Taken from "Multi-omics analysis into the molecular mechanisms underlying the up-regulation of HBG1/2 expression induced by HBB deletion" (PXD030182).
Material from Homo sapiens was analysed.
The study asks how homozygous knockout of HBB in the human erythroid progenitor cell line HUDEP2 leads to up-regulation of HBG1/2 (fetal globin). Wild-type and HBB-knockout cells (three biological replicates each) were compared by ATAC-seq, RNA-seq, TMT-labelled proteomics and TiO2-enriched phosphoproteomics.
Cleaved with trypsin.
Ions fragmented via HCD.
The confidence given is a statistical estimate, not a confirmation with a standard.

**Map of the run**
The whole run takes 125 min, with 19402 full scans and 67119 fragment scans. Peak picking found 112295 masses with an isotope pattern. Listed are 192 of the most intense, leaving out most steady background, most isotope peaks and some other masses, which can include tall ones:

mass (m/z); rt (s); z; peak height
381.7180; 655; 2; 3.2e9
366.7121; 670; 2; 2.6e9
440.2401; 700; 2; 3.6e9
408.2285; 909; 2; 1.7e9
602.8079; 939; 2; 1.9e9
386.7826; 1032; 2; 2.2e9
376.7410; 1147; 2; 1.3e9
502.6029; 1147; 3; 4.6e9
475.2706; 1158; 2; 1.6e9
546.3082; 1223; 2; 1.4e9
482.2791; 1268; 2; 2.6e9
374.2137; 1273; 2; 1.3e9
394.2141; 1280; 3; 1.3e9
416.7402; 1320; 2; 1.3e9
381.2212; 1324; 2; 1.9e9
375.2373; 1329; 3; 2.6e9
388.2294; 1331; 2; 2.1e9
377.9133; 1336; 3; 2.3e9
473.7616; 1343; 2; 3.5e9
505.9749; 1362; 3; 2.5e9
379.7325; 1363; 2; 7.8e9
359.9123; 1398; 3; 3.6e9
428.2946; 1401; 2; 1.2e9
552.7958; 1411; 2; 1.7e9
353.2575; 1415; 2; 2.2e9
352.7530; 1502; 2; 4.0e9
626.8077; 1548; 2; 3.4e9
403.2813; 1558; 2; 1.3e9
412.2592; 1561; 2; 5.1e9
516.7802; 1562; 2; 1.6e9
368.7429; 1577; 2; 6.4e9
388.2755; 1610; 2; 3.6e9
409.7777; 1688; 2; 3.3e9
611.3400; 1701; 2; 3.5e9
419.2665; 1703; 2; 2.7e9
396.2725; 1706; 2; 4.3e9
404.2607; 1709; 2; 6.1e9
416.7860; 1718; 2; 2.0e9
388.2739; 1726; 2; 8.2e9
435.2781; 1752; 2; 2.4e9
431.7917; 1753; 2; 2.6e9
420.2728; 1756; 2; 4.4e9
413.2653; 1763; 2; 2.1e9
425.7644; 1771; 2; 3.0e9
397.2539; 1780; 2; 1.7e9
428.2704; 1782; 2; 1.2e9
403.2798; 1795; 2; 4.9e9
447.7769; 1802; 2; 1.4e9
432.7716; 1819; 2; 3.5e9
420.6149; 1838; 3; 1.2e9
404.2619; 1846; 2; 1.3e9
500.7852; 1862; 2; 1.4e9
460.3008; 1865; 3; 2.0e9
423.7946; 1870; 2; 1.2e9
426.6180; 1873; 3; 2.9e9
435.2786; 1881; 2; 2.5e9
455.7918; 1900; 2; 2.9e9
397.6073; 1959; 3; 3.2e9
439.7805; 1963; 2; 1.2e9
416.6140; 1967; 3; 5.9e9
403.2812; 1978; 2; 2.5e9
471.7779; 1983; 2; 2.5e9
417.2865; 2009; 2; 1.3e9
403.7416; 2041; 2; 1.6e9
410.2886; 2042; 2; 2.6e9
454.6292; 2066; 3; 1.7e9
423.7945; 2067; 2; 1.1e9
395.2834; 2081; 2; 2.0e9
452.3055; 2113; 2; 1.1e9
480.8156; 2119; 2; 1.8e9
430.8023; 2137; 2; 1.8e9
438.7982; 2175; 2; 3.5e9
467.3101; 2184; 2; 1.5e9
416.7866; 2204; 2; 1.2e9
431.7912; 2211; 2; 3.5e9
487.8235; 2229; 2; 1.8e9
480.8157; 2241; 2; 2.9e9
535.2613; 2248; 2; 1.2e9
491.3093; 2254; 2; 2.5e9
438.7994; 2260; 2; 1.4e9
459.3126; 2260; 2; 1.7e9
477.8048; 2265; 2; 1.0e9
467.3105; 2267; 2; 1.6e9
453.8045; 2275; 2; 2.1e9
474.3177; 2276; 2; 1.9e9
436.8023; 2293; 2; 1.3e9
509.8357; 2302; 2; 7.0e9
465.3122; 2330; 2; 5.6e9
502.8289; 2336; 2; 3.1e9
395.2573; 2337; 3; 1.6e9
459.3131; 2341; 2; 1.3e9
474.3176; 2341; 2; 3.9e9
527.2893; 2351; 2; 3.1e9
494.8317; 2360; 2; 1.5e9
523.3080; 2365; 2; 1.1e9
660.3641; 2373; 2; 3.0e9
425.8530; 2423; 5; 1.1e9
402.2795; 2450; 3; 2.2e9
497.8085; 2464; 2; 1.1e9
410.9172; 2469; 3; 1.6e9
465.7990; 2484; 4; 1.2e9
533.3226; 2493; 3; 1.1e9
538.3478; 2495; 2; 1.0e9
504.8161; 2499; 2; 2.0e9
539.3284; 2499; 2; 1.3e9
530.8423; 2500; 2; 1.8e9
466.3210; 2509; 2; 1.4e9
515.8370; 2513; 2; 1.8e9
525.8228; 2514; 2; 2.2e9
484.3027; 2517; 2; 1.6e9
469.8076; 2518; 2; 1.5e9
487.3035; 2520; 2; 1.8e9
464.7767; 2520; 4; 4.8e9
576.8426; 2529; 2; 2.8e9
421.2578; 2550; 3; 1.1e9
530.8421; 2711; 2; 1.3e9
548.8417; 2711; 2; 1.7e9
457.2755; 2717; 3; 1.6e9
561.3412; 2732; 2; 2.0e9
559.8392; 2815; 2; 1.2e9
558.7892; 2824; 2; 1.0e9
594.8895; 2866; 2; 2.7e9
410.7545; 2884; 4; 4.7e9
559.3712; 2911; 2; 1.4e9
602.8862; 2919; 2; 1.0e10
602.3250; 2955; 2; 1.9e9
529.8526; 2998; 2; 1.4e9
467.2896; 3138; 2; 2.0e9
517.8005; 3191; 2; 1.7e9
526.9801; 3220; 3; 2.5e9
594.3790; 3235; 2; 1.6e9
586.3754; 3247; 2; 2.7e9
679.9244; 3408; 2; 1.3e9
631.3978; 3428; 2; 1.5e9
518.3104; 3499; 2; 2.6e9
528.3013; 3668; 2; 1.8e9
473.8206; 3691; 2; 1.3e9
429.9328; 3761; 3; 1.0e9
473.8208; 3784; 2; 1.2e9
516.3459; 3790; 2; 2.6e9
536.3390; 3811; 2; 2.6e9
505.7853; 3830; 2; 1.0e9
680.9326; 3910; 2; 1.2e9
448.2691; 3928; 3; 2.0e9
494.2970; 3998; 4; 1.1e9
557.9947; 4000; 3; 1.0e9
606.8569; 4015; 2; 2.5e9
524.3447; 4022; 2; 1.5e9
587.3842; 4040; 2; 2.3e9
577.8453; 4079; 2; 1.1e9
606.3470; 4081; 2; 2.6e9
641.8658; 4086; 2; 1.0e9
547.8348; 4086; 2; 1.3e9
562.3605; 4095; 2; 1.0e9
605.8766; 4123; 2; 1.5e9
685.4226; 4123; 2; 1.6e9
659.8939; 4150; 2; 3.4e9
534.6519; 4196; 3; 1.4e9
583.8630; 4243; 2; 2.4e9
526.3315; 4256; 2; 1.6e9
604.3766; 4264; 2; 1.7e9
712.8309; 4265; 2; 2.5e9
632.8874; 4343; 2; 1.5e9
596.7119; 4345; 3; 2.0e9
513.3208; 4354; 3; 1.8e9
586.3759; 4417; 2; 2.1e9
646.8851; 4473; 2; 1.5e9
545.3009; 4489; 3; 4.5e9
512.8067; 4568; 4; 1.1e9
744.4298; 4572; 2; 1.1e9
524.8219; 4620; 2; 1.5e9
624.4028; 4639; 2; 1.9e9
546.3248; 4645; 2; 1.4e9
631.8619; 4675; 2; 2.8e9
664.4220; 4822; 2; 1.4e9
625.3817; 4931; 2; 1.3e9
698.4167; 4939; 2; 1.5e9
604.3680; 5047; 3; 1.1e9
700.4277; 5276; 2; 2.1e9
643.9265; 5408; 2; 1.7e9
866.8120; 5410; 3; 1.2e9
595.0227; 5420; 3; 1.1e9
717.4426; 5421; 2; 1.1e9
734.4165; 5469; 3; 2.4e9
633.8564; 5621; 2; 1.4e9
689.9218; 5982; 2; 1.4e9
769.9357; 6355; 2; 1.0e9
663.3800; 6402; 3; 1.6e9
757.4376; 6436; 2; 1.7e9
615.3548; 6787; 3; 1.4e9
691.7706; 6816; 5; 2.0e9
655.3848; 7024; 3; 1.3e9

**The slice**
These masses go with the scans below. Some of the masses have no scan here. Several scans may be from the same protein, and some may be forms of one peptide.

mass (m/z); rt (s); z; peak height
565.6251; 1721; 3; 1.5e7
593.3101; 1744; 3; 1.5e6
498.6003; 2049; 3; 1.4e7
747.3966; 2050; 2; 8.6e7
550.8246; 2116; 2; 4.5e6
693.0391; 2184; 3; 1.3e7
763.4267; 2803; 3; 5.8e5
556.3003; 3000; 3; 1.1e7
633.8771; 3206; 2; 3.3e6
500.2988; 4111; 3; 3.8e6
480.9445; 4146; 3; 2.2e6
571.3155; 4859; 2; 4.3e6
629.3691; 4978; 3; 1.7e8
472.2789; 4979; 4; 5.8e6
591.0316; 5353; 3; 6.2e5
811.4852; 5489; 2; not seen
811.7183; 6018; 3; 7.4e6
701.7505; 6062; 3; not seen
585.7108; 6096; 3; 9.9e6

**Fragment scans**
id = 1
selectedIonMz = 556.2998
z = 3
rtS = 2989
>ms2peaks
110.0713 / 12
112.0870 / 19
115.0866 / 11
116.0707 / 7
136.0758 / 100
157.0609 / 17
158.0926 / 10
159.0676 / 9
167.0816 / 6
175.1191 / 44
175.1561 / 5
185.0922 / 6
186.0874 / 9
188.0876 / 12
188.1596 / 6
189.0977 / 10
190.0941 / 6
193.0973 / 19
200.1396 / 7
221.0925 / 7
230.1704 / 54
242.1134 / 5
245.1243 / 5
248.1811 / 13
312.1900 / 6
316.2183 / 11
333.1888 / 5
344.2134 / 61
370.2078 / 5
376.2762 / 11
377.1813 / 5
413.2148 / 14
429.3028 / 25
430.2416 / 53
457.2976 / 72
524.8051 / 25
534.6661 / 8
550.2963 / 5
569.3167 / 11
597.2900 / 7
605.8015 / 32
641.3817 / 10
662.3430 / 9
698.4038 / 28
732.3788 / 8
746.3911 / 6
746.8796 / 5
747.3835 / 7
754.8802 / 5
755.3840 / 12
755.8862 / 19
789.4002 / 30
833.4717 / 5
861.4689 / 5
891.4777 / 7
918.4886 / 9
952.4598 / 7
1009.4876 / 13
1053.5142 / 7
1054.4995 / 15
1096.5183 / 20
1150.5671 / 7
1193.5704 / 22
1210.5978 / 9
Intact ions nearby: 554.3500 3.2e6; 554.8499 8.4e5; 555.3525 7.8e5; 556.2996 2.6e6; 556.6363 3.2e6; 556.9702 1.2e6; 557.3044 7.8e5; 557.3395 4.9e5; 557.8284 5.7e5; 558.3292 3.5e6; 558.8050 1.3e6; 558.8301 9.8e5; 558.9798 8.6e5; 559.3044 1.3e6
Fragment assignments: 136.08 Y immonium, 457.30 b2, 344.21 b1, 230.17 tag ion, 430.24 y4, 175.12 y1, 605.80 y11++, 789.40 y7-NH3, 698.40 b5, 429.30 a2, 1193.57 y11-NH3, 1096.52 y10-NH3, 112.09 R-NH3 immonium, 193.10 int GY-CO, 413.21 y4-NH3, 1009.49 y9-NH3, 316.22 a1, 569.32 y5-NH3, 641.38 b4, 158.09 y1-NH3, 918.49 b7, 1210.60 y11, 662.34 y12++, 732.38 y6-NH3, 952.46 y8-NH3, 597.29 y11-NH3++, 221.09 int GY, 167.08 int PS-H2O, 185.09 int PS, 333.19 y3, 861.47 b6, 833.47 a6, 245.12 y2-NH3, 550.30 precursor-H2O+++, 242.11 int PSG
Possible sequences:
  [TMT6plex]-NLPSGYGYRPASR 99%
Protein: Inositol hexakisphosphate and diphosphoinositol-pentakisphosphate kinase 2 (PPIP5K2, O43314)

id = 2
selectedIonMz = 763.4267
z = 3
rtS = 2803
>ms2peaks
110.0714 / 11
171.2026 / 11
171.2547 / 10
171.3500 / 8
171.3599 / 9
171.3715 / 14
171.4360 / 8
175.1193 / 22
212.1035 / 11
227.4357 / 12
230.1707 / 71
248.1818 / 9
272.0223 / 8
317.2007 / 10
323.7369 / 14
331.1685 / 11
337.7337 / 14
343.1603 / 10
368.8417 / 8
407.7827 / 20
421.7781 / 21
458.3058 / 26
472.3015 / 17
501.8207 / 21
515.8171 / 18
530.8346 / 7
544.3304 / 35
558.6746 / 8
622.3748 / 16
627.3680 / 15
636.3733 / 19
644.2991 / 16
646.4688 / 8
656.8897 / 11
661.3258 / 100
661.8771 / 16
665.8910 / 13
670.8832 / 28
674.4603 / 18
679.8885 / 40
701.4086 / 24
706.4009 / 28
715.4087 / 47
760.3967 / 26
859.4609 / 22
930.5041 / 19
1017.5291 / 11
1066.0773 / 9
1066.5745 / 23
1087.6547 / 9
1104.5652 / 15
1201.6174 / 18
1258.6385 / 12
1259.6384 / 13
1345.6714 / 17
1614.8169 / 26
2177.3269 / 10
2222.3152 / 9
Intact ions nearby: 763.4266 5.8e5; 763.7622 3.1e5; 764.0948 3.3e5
Fragment assignments: 661.33 y6, 230.17 tag ion, 715.41 b11++, 679.89 b10++, 544.33 b7++, 706.40 b11-H2O++, 670.88 b10-H2O++, 1614.82 y17, 760.40 y7, 859.46 y8, 175.12 y1, 421.78 b4++, 636.37 b9++, 930.50 y9, 674.46 b2, 1201.62 y12, 515.82 b6++, 472.30 b5++, 1345.67 y14, 644.30 y6-NH3, 1104.57 y11, 627.37 b9-H2O++, 337.73 b2++, 1259.64 y13 iso1, 1258.64 y13, 1017.53 y10, 212.10 int PN, 331.17 y6++, 317.20 b1, 343.16 int TSGP, 1087.65 b7, 646.47 a2
Possible sequences:
  [TMT6plex]-SK[TMT6plex]PATSGPSSAVVPNTSSR 99%
Protein: Inositol hexakisphosphate and diphosphoinositol-pentakisphosphate kinase 2 (PPIP5K2, O43314)

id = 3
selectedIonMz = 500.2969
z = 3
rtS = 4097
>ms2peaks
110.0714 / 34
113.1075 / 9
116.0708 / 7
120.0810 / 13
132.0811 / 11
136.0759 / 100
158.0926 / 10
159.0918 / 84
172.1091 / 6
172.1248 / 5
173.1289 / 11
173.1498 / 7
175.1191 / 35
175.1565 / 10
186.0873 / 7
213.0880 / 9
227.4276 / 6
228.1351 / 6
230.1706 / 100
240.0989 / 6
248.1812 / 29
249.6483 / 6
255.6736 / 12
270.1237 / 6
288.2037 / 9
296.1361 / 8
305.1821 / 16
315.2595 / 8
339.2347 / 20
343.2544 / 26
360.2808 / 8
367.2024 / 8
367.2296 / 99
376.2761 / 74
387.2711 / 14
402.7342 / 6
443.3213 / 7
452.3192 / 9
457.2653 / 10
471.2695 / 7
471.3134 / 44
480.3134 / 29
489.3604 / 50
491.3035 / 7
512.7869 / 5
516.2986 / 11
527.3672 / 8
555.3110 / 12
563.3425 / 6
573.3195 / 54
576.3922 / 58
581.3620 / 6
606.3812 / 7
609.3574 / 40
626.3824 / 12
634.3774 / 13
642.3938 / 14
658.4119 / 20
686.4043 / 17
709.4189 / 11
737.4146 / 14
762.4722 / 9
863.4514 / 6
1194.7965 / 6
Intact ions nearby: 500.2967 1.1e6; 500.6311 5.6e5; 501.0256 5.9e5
Fragment assignments: 230.17 tag ion, 367.23 b1, 159.09 W immonium, 376.28 y1, 576.39 y3, 489.36 y2, 609.36 b3, 110.07 H immonium, 480.31 b2, 339.23 a1, 305.18 b3++, 737.41 b4, 709.42 a4, 452.32 a2, 762.47 y4, 581.36 a3
Possible sequences:
  [TMT6plex]-HIEQWSLK[TMT6plex] 99%
Protein: Spatacsin (SPG11, Q96JI7)

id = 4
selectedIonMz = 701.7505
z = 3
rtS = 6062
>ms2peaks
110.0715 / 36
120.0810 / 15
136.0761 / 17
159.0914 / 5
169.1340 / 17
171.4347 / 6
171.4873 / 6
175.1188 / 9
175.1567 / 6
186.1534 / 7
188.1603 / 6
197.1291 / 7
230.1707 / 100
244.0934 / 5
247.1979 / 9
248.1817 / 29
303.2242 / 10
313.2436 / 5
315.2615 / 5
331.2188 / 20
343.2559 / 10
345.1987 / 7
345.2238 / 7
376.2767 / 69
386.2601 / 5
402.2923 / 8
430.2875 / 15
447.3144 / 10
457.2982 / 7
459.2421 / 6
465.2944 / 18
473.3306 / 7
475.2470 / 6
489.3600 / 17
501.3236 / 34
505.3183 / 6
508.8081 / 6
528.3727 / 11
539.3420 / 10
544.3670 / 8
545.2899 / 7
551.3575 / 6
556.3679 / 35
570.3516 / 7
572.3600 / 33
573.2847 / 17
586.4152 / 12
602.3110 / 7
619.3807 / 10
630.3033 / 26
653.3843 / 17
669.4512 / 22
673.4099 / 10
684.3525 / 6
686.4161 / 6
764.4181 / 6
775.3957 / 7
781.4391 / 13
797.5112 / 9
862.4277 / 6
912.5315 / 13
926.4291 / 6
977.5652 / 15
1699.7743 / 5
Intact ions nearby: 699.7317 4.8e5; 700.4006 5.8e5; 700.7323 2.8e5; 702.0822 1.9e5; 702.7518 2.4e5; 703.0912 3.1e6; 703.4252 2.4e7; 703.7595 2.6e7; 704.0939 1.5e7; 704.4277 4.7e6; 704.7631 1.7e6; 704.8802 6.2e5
Fragment assignments: 230.17 tag ion, 376.28 y1, 556.37 b4, 669.45 b5, 653.38 y3, 136.08 Y immonium, 977.57 y6, 781.44 y4, 912.53 b7, 528.37 a4, 539.34 y2, 343.26 b1, 797.51 b6, 457.30 b3, 764.42 y4-NH3, 315.26 a1
Possible sequences:
  [TMT6plex]-IGGVIQDTLPVQNYK[TMT6plex] 90%
Protein: Spatacsin (SPG11, Q96JI7)

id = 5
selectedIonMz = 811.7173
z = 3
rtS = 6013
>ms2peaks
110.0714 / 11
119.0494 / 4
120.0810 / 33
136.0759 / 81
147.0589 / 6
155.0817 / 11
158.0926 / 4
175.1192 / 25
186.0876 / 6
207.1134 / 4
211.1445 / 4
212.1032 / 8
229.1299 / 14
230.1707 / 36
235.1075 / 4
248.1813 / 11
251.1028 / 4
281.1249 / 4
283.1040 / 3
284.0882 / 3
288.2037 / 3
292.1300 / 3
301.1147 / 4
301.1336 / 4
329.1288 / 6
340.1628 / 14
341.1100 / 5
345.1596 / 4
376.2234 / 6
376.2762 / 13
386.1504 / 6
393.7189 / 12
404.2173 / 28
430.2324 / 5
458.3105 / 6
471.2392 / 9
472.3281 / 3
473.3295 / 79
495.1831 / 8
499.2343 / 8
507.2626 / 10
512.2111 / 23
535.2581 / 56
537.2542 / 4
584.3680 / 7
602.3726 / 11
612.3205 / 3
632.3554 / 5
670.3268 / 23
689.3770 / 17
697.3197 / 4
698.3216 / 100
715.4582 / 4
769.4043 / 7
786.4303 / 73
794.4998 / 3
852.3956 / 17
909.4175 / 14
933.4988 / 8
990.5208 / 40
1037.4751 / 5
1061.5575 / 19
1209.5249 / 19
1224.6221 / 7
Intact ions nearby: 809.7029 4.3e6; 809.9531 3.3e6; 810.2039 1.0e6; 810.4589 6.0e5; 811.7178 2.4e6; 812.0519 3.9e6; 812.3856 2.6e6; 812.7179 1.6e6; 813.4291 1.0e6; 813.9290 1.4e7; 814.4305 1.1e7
Fragment assignments: 698.32 b3, 136.08 Y immonium, 786.43 y7, 535.26 b2, 990.52 y9, 230.17 tag ion, 120.08 F immonium, 404.22 b1, 175.12 y1, 512.21 int PGGQGD, 670.33 y12++, 1061.56 y10, 1209.52 b9, 689.38 y6, 852.40 b5, 340.16 int PGGQ, 909.42 b6, 393.72 y7++, 155.08 int PG, 507.26 a2, 212.10 int PGG, 499.23 int PGC[+71.0371]GL, 933.50 y8, 769.40 y7-NH3, 1224.62 y11, 386.15 int PGC[+71.0371]G, 186.09 int GQ, 376.22 a1, 458.31 y4, 329.13 int PGC[+71.0371], 1037.48 b7, 632.36 y5, 235.11 int YA, 345.16 int C[+71.0371]GL, 207.11 int YA-CO, 301.11 int QGD, 158.09 y1-NH3, 292.13 int YAG, 288.20 y2, 612.32 int PGC[+71.0371]GLL
Possible sequences:
  [+229.1629]-C[+71.0371]MYPGGQGDYAGFPGC[+71.0371]GLLR 90%
Protein: Inositol hexakisphosphate and diphosphoinositol-pentakisphosphate kinase 2 (PPIP5K2, O43314) (or a close relative)

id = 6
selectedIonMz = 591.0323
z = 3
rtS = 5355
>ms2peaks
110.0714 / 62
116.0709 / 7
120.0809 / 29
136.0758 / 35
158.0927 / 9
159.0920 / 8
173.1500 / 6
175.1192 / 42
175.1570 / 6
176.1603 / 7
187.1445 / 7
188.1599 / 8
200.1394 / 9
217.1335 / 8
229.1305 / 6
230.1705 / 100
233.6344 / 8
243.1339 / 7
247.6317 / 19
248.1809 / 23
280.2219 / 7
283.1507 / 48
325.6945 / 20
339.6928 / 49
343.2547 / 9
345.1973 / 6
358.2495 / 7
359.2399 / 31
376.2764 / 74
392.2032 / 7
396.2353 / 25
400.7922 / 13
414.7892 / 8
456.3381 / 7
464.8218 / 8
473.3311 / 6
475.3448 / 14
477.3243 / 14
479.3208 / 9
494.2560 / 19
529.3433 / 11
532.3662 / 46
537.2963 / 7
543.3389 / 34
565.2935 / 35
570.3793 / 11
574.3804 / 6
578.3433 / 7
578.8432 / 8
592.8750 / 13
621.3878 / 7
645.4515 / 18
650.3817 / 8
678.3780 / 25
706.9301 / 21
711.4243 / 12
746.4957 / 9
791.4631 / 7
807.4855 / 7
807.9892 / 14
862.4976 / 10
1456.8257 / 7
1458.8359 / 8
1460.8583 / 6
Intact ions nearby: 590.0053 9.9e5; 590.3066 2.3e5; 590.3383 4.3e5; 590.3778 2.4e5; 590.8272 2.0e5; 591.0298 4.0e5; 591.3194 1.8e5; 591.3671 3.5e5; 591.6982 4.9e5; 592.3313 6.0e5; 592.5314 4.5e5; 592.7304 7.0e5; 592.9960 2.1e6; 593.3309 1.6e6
Fragment assignments: 230.17 tag ion, 175.12 y1, 543.34 b5++, 359.24 y3, 706.93 b8++, 592.88 b6++, 158.09 y1-NH3, 414.79 b3++, 358.25 b2++, 229.13 y2-NH3
Possible sequences:
  [TMT6plex]-K[TMT6plex]QLQEVLDIAR 99%
Protein: Inositol hexakisphosphate and diphosphoinositol-pentakisphosphate kinase 2 (PPIP5K2, O43314)

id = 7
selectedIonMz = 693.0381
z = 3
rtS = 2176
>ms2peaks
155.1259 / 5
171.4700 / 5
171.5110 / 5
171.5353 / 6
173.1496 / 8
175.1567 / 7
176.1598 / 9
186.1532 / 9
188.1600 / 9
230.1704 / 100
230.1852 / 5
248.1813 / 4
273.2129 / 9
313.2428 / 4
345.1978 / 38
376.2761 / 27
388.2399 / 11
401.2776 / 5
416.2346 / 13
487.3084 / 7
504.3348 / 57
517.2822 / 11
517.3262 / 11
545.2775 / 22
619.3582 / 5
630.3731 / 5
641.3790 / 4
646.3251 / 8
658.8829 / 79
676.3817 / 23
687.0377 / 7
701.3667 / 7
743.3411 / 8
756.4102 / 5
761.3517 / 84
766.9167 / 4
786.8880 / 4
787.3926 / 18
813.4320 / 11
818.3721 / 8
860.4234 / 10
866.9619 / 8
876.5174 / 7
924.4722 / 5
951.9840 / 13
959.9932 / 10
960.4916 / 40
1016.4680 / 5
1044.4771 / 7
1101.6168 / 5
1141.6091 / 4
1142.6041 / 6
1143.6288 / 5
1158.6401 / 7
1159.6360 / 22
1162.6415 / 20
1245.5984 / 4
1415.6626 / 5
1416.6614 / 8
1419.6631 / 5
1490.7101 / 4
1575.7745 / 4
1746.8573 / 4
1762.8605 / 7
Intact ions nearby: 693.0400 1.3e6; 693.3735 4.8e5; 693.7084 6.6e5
Fragment assignments: 230.17 tag ion, 761.35 b5, 658.88 y8++, 504.33 y2, 345.20 b1, 376.28 y1, 676.38 y4, 545.28 b3, 787.39 b11++, 416.23 b2, 517.33 y5++, 517.28 a3, 388.24 a2, 646.33 b4, 818.37 b6, 866.96 y12++, 743.34 b5-H2O, 1044.48 b8, 487.31 y2-NH3, 701.37 b9++, 687.04 precursor-H2O+++, 619.36 y3, 630.37 y7++, 1016.47 a8, 756.41 int PEK[TMT6plex]GD, 641.38 int GPEK[TMT6plex], 766.92 y10++
Possible sequences:
  [TMT6plex]-DAETDGPEK[TMT6plex]GDQK[TMT6plex] 99%
Protein: Pumilio homolog 2 (PUM2, Q8TB72)

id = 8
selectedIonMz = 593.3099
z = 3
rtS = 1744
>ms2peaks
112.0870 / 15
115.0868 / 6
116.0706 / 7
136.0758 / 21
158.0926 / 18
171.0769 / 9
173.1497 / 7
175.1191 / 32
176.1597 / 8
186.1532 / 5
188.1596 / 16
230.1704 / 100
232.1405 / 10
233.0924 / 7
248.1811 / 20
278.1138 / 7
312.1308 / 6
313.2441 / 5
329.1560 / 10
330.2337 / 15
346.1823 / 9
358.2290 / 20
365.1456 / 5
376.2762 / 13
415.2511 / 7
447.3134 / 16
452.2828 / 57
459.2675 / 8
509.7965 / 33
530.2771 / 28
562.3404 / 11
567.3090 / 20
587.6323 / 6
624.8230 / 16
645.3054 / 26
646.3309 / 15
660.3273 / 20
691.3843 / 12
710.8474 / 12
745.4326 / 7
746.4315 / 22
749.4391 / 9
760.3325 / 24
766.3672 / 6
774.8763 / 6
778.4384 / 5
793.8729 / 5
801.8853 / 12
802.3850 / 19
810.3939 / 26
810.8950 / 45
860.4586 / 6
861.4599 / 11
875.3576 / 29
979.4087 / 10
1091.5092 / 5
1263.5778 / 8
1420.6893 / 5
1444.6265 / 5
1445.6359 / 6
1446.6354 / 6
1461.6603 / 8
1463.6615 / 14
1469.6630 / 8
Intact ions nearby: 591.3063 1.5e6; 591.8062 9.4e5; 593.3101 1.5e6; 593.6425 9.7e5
Fragment assignments: 230.17 tag ion, 452.28 y6++, 509.80 y7++, 175.12 y1, 875.36 b6, 530.28 b3, 645.31 b4, 760.33 b5, 660.33 b8++, 567.31 y8++, 358.23 b1, 158.09 y1-NH3, 624.82 y9++, 330.23 a1, 112.09 R-NH3 immonium, 710.85 y11++, 329.16 y3-NH3, 232.14 y2, 346.18 y3, 459.27 y4, 415.25 b2, 587.63 precursor-NH3+++, 1420.69 y11
Possible sequences:
  [TMT6plex]-QGDDDDSK[TMT6plex]INGR 99%
Protein: Pumilio homolog 2 (PUM2, Q8TB72)

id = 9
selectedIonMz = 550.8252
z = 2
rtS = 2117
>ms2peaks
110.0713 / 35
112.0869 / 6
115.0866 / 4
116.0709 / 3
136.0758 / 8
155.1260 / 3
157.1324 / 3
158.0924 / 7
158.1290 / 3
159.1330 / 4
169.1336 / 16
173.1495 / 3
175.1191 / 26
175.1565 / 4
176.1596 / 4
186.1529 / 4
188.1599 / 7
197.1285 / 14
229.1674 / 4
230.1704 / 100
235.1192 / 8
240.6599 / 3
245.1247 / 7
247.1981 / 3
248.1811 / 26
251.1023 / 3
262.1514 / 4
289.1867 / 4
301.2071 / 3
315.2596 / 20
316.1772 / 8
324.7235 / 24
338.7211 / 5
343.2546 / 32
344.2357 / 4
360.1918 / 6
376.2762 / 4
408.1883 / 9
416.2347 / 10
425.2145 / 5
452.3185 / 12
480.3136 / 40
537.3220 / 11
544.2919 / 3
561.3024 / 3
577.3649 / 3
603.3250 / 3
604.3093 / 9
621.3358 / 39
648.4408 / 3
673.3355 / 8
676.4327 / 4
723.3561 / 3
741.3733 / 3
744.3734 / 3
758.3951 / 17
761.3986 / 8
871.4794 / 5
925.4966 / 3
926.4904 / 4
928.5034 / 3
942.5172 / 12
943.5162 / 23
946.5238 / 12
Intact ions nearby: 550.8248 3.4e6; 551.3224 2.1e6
Fragment assignments: 230.17 tag ion, 480.31 b2, 621.34 y5, 110.07 H immonium, 343.25 b1, 175.12 y1, 315.26 a1, 758.40 y6, 169.13 int PV-CO, 197.13 int PV, 452.32 a2, 408.19 y3-NH3, 604.31 y5-NH3, 136.08 Y immonium, 235.12 int HP, 245.12 y2-NH3, 158.09 y1-NH3, 112.09 R-NH3 immonium, 360.19 int PVY, 425.21 y3, 338.72 b4++, 676.43 b4, 262.15 y2, 741.37 y6-NH3, 603.33 y5-H2O, 577.36 b3, 648.44 a4, 251.10 int YS
Possible sequences:
  [TMT6plex]-LHPVYSR 99%
Protein: Inositol hexakisphosphate and diphosphoinositol-pentakisphosphate kinase 2 (PPIP5K2, O43314)

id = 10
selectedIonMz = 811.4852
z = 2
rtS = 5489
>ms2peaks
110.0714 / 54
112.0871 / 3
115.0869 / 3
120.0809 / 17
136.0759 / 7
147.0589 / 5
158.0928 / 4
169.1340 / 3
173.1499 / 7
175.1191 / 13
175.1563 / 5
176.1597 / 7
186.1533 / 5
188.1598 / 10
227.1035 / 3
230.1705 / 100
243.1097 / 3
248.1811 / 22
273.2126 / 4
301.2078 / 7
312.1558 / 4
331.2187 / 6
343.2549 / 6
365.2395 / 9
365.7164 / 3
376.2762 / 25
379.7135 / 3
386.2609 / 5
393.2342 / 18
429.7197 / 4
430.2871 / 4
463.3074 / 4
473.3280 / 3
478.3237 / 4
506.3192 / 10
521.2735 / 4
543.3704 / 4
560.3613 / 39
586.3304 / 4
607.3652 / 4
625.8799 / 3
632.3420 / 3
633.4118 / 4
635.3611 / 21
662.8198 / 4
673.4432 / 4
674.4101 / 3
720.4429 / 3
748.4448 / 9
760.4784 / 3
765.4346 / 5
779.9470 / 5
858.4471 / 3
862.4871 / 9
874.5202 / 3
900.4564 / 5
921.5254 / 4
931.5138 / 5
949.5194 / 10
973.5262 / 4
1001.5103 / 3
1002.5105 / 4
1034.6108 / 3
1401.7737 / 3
Fragment assignments: 230.17 tag ion, 560.36 y3, 376.28 y1, 635.36 b3, 393.23 b1, 506.32 b2, 949.52 b6, 748.44 b4, 365.24 a1, 862.49 b5, 136.08 Y immonium, 931.51 b6-H2O, 673.44 y4, 463.31 y2, 921.53 a6, 607.37 a3, 478.32 a2, 874.52 y6, 760.48 y5
Possible sequences:
  [TMT6plex]-YLELNSLPSK[TMT6plex] 99%
Protein: Spatacsin (SPG11, Q96JI7)

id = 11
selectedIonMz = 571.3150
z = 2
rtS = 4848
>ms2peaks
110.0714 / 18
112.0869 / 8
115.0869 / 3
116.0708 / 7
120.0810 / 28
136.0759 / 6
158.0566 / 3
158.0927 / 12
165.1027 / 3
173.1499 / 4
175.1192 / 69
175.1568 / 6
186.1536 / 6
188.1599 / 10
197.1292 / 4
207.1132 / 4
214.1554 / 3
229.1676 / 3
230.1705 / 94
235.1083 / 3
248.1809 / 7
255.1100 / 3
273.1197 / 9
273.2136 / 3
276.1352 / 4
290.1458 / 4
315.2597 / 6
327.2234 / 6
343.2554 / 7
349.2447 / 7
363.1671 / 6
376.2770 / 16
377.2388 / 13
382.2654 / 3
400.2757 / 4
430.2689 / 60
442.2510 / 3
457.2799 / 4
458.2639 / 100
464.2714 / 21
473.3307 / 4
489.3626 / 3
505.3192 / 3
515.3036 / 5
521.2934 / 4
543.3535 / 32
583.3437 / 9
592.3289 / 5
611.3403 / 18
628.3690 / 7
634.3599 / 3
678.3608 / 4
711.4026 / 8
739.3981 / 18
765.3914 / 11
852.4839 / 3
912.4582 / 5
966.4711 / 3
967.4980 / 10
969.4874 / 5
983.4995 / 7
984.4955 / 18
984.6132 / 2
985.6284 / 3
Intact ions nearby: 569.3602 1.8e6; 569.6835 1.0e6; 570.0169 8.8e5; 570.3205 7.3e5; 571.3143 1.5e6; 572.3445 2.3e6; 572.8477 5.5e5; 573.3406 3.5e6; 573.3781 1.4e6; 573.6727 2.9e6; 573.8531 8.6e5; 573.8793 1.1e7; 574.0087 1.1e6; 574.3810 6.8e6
Fragment assignments: 230.17 tag ion, 175.12 y1, 120.08 F immonium, 464.27 b2, 611.34 b3, 739.40 b4, 377.24 b1, 158.09 y1-NH3, 765.39 y6, 273.12 y2-NH3, 583.34 a3, 711.40 a4, 112.09 R-NH3 immonium, 349.24 a1, 363.17 int SFQ, 290.15 y2, 678.36 y5, 852.48 b5
Possible sequences:
  [TMT6plex]-FSFQIDR 99%
Protein: Spatacsin (SPG11, Q96JI7)

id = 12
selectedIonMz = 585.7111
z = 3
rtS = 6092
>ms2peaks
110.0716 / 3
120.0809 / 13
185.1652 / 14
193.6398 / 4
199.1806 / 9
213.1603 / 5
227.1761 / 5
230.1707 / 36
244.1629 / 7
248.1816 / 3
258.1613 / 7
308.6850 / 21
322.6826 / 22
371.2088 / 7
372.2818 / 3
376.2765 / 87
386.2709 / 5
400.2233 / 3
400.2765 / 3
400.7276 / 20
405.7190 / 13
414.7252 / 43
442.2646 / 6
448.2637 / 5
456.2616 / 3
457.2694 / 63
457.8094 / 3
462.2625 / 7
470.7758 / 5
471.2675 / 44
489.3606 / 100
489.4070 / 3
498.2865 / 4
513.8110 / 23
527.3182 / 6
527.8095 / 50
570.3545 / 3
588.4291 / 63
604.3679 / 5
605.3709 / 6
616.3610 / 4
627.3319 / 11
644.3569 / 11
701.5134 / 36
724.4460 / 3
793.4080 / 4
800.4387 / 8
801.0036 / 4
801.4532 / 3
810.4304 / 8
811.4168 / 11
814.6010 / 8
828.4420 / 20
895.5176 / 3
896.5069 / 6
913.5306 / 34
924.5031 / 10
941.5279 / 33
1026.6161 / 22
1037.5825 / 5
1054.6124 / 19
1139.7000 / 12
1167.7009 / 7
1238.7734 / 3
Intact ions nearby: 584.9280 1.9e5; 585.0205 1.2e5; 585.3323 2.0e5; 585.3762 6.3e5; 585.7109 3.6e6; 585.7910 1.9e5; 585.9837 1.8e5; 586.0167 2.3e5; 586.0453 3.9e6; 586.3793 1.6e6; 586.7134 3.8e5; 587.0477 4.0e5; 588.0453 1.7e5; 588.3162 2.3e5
Fragment assignments: 489.36 y2, 376.28 y1, 588.43 y3, 527.81 b7++, 471.27 b6++, 414.73 b5++, 230.17 tag ion, 701.51 y4, 913.53 a6, 941.53 b6, 322.68 b3++, 1026.62 a7, 828.44 b5, 1054.61 b7, 185.17 int LV-CO, 405.72 b5-H2O++, 1139.70 a8, 811.42 b5-NH3, 627.33 b3-NH3, 644.36 b3, 924.50 b6-NH3, 199.18 int LL-CO, 814.60 y5, 810.43 b5-H2O, 258.16 b2++, 1167.70 b8, 462.26 b6-H2O++, 371.21 b4++, 227.18 int LL, 1037.58 b7-NH3, 213.16 int LV, 386.27 b1, 616.36 a3, 498.29 b2-NH3, 193.64 b1++
Possible sequences:
  [TMT6plex]-REEPSLLLVLK[TMT6plex] 99%
Protein: Inositol hexakisphosphate and diphosphoinositol-pentakisphosphate kinase 2 (PPIP5K2, O43314)

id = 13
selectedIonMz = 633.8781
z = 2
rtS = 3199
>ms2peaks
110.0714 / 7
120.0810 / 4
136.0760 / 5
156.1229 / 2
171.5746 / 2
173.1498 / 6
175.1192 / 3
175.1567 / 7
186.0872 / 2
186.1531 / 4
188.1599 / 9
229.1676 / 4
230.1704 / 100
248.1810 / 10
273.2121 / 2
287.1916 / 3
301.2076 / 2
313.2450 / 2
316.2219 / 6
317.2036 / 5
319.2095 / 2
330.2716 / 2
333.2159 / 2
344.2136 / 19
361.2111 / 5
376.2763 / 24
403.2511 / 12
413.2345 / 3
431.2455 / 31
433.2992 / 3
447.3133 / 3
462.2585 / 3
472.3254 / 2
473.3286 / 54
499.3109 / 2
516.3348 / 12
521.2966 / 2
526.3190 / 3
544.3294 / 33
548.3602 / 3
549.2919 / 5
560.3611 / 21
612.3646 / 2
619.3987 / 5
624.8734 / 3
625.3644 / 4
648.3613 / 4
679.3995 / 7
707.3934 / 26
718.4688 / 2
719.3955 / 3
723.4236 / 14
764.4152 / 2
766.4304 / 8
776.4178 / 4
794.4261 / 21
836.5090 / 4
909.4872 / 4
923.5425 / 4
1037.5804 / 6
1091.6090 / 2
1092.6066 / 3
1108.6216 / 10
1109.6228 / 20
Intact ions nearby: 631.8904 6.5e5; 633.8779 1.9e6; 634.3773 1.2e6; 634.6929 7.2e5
Fragment assignments: 230.17 tag ion, 376.28 y1, 403.25 y6++, 619.40 y4, 549.29 b3, 361.21 b1, 648.36 b4, 625.36 precursor-NH3++, 447.31 y2, 719.40 b5, 624.87 precursor-H2O++, 548.36 y3, 462.26 b2, 333.22 a1, 718.47 y5, 521.30 a3
Possible sequences:
  [TMT6plex]-MTSVATAK[TMT6plex] 90%
Protein: Low-density lipoprotein receptor-related protein 6 (LRP6, O75581)

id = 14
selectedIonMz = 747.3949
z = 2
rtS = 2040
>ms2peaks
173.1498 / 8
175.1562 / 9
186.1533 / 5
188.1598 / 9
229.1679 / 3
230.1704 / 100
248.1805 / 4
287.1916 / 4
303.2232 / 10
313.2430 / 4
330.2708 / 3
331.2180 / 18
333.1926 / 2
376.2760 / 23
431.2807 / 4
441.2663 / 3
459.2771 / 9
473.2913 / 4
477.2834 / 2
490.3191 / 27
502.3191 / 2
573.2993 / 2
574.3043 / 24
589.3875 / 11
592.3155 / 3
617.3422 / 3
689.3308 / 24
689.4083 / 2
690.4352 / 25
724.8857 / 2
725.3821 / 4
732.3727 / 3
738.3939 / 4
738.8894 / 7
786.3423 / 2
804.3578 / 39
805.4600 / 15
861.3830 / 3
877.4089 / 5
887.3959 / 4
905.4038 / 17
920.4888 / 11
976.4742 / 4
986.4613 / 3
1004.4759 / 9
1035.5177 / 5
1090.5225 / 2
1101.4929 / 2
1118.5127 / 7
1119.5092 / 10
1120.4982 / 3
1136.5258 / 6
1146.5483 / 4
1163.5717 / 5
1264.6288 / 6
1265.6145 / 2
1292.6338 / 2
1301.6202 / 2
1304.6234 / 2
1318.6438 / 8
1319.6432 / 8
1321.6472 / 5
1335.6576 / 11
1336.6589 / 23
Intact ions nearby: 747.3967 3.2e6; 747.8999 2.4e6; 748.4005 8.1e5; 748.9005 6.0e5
Fragment assignments: 230.17 tag ion, 804.36 b5, 490.32 y2, 690.44 y4, 689.33 b4, 574.30 b3, 376.28 y1, 331.22 b1, 905.40 b6, 805.46 y5, 589.39 y3, 920.49 y6, 303.22 a1, 459.28 b2, 1004.48 b7, 738.89 precursor-NH3++, 1118.51 b8, 877.41 a6, 1035.52 y7, 1163.57 y8, 887.40 b6-H2O, 976.47 a7, 473.29 y2-NH3, 738.39 precursor-H2O++, 1146.55 y8-NH3, 431.28 a2, 441.27 b2-H2O, 986.46 b7-H2O, 1101.49 b8-NH3, 1090.52 a8, 786.34 b5-H2O
Possible sequences:
  [TMT6plex]-TQDDDTVNK[TMT6plex] 99%
Protein: Inositol hexakisphosphate and diphosphoinositol-pentakisphosphate kinase 2 (PPIP5K2, O43314)

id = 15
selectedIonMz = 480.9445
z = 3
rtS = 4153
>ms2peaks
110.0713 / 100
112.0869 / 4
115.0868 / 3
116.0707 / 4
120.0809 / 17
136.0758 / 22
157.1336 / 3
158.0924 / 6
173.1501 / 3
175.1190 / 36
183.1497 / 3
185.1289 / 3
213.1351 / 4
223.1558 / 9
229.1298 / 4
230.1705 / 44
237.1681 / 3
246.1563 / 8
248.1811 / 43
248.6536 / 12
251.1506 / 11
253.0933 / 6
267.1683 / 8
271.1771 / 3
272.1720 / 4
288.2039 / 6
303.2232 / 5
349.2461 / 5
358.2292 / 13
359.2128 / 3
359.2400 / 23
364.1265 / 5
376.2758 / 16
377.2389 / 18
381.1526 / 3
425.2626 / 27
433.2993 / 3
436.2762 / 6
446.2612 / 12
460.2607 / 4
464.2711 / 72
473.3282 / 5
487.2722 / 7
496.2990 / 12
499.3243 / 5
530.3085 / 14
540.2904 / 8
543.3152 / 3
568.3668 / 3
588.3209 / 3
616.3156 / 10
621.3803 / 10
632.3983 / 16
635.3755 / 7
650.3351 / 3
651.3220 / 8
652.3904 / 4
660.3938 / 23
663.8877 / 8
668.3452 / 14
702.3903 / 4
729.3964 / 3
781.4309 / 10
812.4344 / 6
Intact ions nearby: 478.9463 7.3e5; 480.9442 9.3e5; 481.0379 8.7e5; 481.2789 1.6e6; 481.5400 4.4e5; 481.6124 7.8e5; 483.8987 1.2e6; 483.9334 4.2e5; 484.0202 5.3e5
Fragment assignments: 110.07 H immonium, 464.27 b2, 230.17 tag ion, 175.12 y1, 425.26 y3, 660.39 b4, 377.24 b1, 120.08 F immonium, 632.40 a4, 668.35 y5, 446.26 b2-H2O, 251.15 int HL, 781.43 y6, 223.16 int HL-CO, 540.29 y4, 651.32 y5-NH3, 253.09 int DH, 288.20 y2, 158.09 y1-NH3, 436.28 a2, 349.25 a1, 112.09 R-NH3 immonium, 213.14 y3++, 381.15 int QDH, 650.34 y5-H2O, 271.18 y2-NH3, 543.32 b3-H2O
Possible sequences:
  [TMT6plex]-FSPVIQDHLR 99%
Protein: Spatacsin (SPG11, Q96JI7)

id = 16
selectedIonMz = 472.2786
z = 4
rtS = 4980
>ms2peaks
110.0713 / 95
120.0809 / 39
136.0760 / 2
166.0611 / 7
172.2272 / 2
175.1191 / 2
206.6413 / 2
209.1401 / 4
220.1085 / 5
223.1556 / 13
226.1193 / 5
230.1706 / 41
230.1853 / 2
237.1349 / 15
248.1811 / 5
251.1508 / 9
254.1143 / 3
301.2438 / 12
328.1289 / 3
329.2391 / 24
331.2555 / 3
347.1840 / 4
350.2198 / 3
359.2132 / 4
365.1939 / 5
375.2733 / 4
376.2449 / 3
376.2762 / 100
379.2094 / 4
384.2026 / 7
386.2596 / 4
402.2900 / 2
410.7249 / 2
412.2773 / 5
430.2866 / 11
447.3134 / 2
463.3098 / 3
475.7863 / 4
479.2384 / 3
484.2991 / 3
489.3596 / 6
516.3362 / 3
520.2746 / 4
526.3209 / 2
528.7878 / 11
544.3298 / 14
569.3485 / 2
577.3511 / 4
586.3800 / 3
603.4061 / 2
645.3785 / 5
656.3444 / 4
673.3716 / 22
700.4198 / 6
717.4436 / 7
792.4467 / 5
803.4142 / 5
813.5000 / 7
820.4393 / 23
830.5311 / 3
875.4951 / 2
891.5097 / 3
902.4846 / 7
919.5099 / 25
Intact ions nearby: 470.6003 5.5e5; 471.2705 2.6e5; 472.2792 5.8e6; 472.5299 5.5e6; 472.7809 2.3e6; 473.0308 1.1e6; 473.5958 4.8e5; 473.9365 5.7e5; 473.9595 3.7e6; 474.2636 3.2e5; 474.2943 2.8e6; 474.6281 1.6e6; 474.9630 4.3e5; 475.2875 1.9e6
Fragment assignments: 376.28 y1, 110.07 H immonium, 230.17 tag ion, 120.08 F immonium, 919.51 b6, 329.24 b1, 820.44 b5, 673.37 b4, 237.13 int VH, 544.33 b3, 223.16 int HI-CO, 301.24 a1, 430.29 b2, 528.79 b7++, 251.15 int HI, 813.50 y5-NH3, 717.44 y4, 902.48 b6-NH3, 384.20 int FVH, 489.36 y2, 700.42 y4-NH3, 412.28 b2-H2O, 803.41 b5-NH3, 645.38 a4, 792.45 a5, 365.19 int HIN, 475.79 y6-NH3++, 520.27 b7-NH3++, 656.34 b4-NH3, 209.14 int VH-CO, 484.30 y6++, 479.24 int HINN, 891.51 a6, 516.34 a3, 830.53 y5, 586.38 y3-NH3, 350.22 int VHI, 526.32 b3-H2O, 603.41 y3, 402.29 a2
Possible sequences:
  [TMT6plex]-VTNEFVHINNLK[TMT6plex] 99%
Protein: Serine/threonine-protein phosphatase 6 catalytic subunit (PPP6C, O00743)

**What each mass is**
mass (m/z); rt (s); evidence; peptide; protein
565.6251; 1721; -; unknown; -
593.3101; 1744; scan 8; [TMT6plex]-QGDDDDSK[TMT6plex]INGR; PUM2
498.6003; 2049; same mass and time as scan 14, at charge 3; [TMT6plex]-TQDDDTVNK[TMT6plex]; PPIP5K2
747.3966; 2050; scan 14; [TMT6plex]-TQDDDTVNK[TMT6plex]; PPIP5K2
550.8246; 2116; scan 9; [TMT6plex]-LHPVYSR; PPIP5K2
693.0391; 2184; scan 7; [TMT6plex]-DAETDGPEK[TMT6plex]GDQK[TMT6plex]; PUM2
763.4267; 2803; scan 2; [TMT6plex]-SK[TMT6plex]PATSGPSSAVVPNTSSR; PPIP5K2
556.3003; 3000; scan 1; [TMT6plex]-NLPSGYGYRPASR; PPIP5K2
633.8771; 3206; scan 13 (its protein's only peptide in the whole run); [TMT6plex]-MTSVATAK[TMT6plex]; LRP6 (rests on one peptide)
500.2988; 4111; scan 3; [TMT6plex]-HIEQWSLK[TMT6plex]; SPG11
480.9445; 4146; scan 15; [TMT6plex]-FSPVIQDHLR; SPG11
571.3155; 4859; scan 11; [TMT6plex]-FSFQIDR; SPG11
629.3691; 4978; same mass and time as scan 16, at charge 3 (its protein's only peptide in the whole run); [TMT6plex]-VTNEFVHINNLK[TMT6plex]; PPP6C (rests on one peptide)
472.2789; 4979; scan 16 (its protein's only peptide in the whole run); [TMT6plex]-VTNEFVHINNLK[TMT6plex]; PPP6C (rests on one peptide)
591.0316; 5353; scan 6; [TMT6plex]-K[TMT6plex]QLQEVLDIAR; PPIP5K2
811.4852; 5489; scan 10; [TMT6plex]-YLELNSLPSK[TMT6plex]; SPG11
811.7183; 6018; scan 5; [+229.1629]-C[+71.0371]MYPGGQGDYAGFPGC[+71.0371]GLLR; PPIP5K2 (or a close relative)
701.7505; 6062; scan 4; [TMT6plex]-IGGVIQDTLPVQNYK[TMT6plex]; SPG11
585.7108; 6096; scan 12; [TMT6plex]-REEPSLLLVLK[TMT6plex]; PPIP5K2

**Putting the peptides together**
- Scans 1, 2, 5, 6, 9, 12 and 14: 7 peptides of Inositol hexakisphosphate and diphosphoinositol-pentakisphosphate kinase 2 (PPIP5K2, O43314). These scans cover residues 428-438, 500-510, 532-551, 793-808, 905-917 and 1204-1222 of its 1243 residues. 1 of the peptides could also come from a close relative.
- Scans 3, 4, 10, 11 and 15: 5 peptides of Spatacsin (SPG11, Q96JI7). These scans cover residues 330-336, 967-981, 1395-1404, 1717-1724 and 1854-1863 of its 2443 residues.
- Scans 7 and 8: 2 peptides of Pumilio homolog 2 (PUM2, Q8TB72). These scans cover residues 120-132 and 148-159 of its 1066 residues.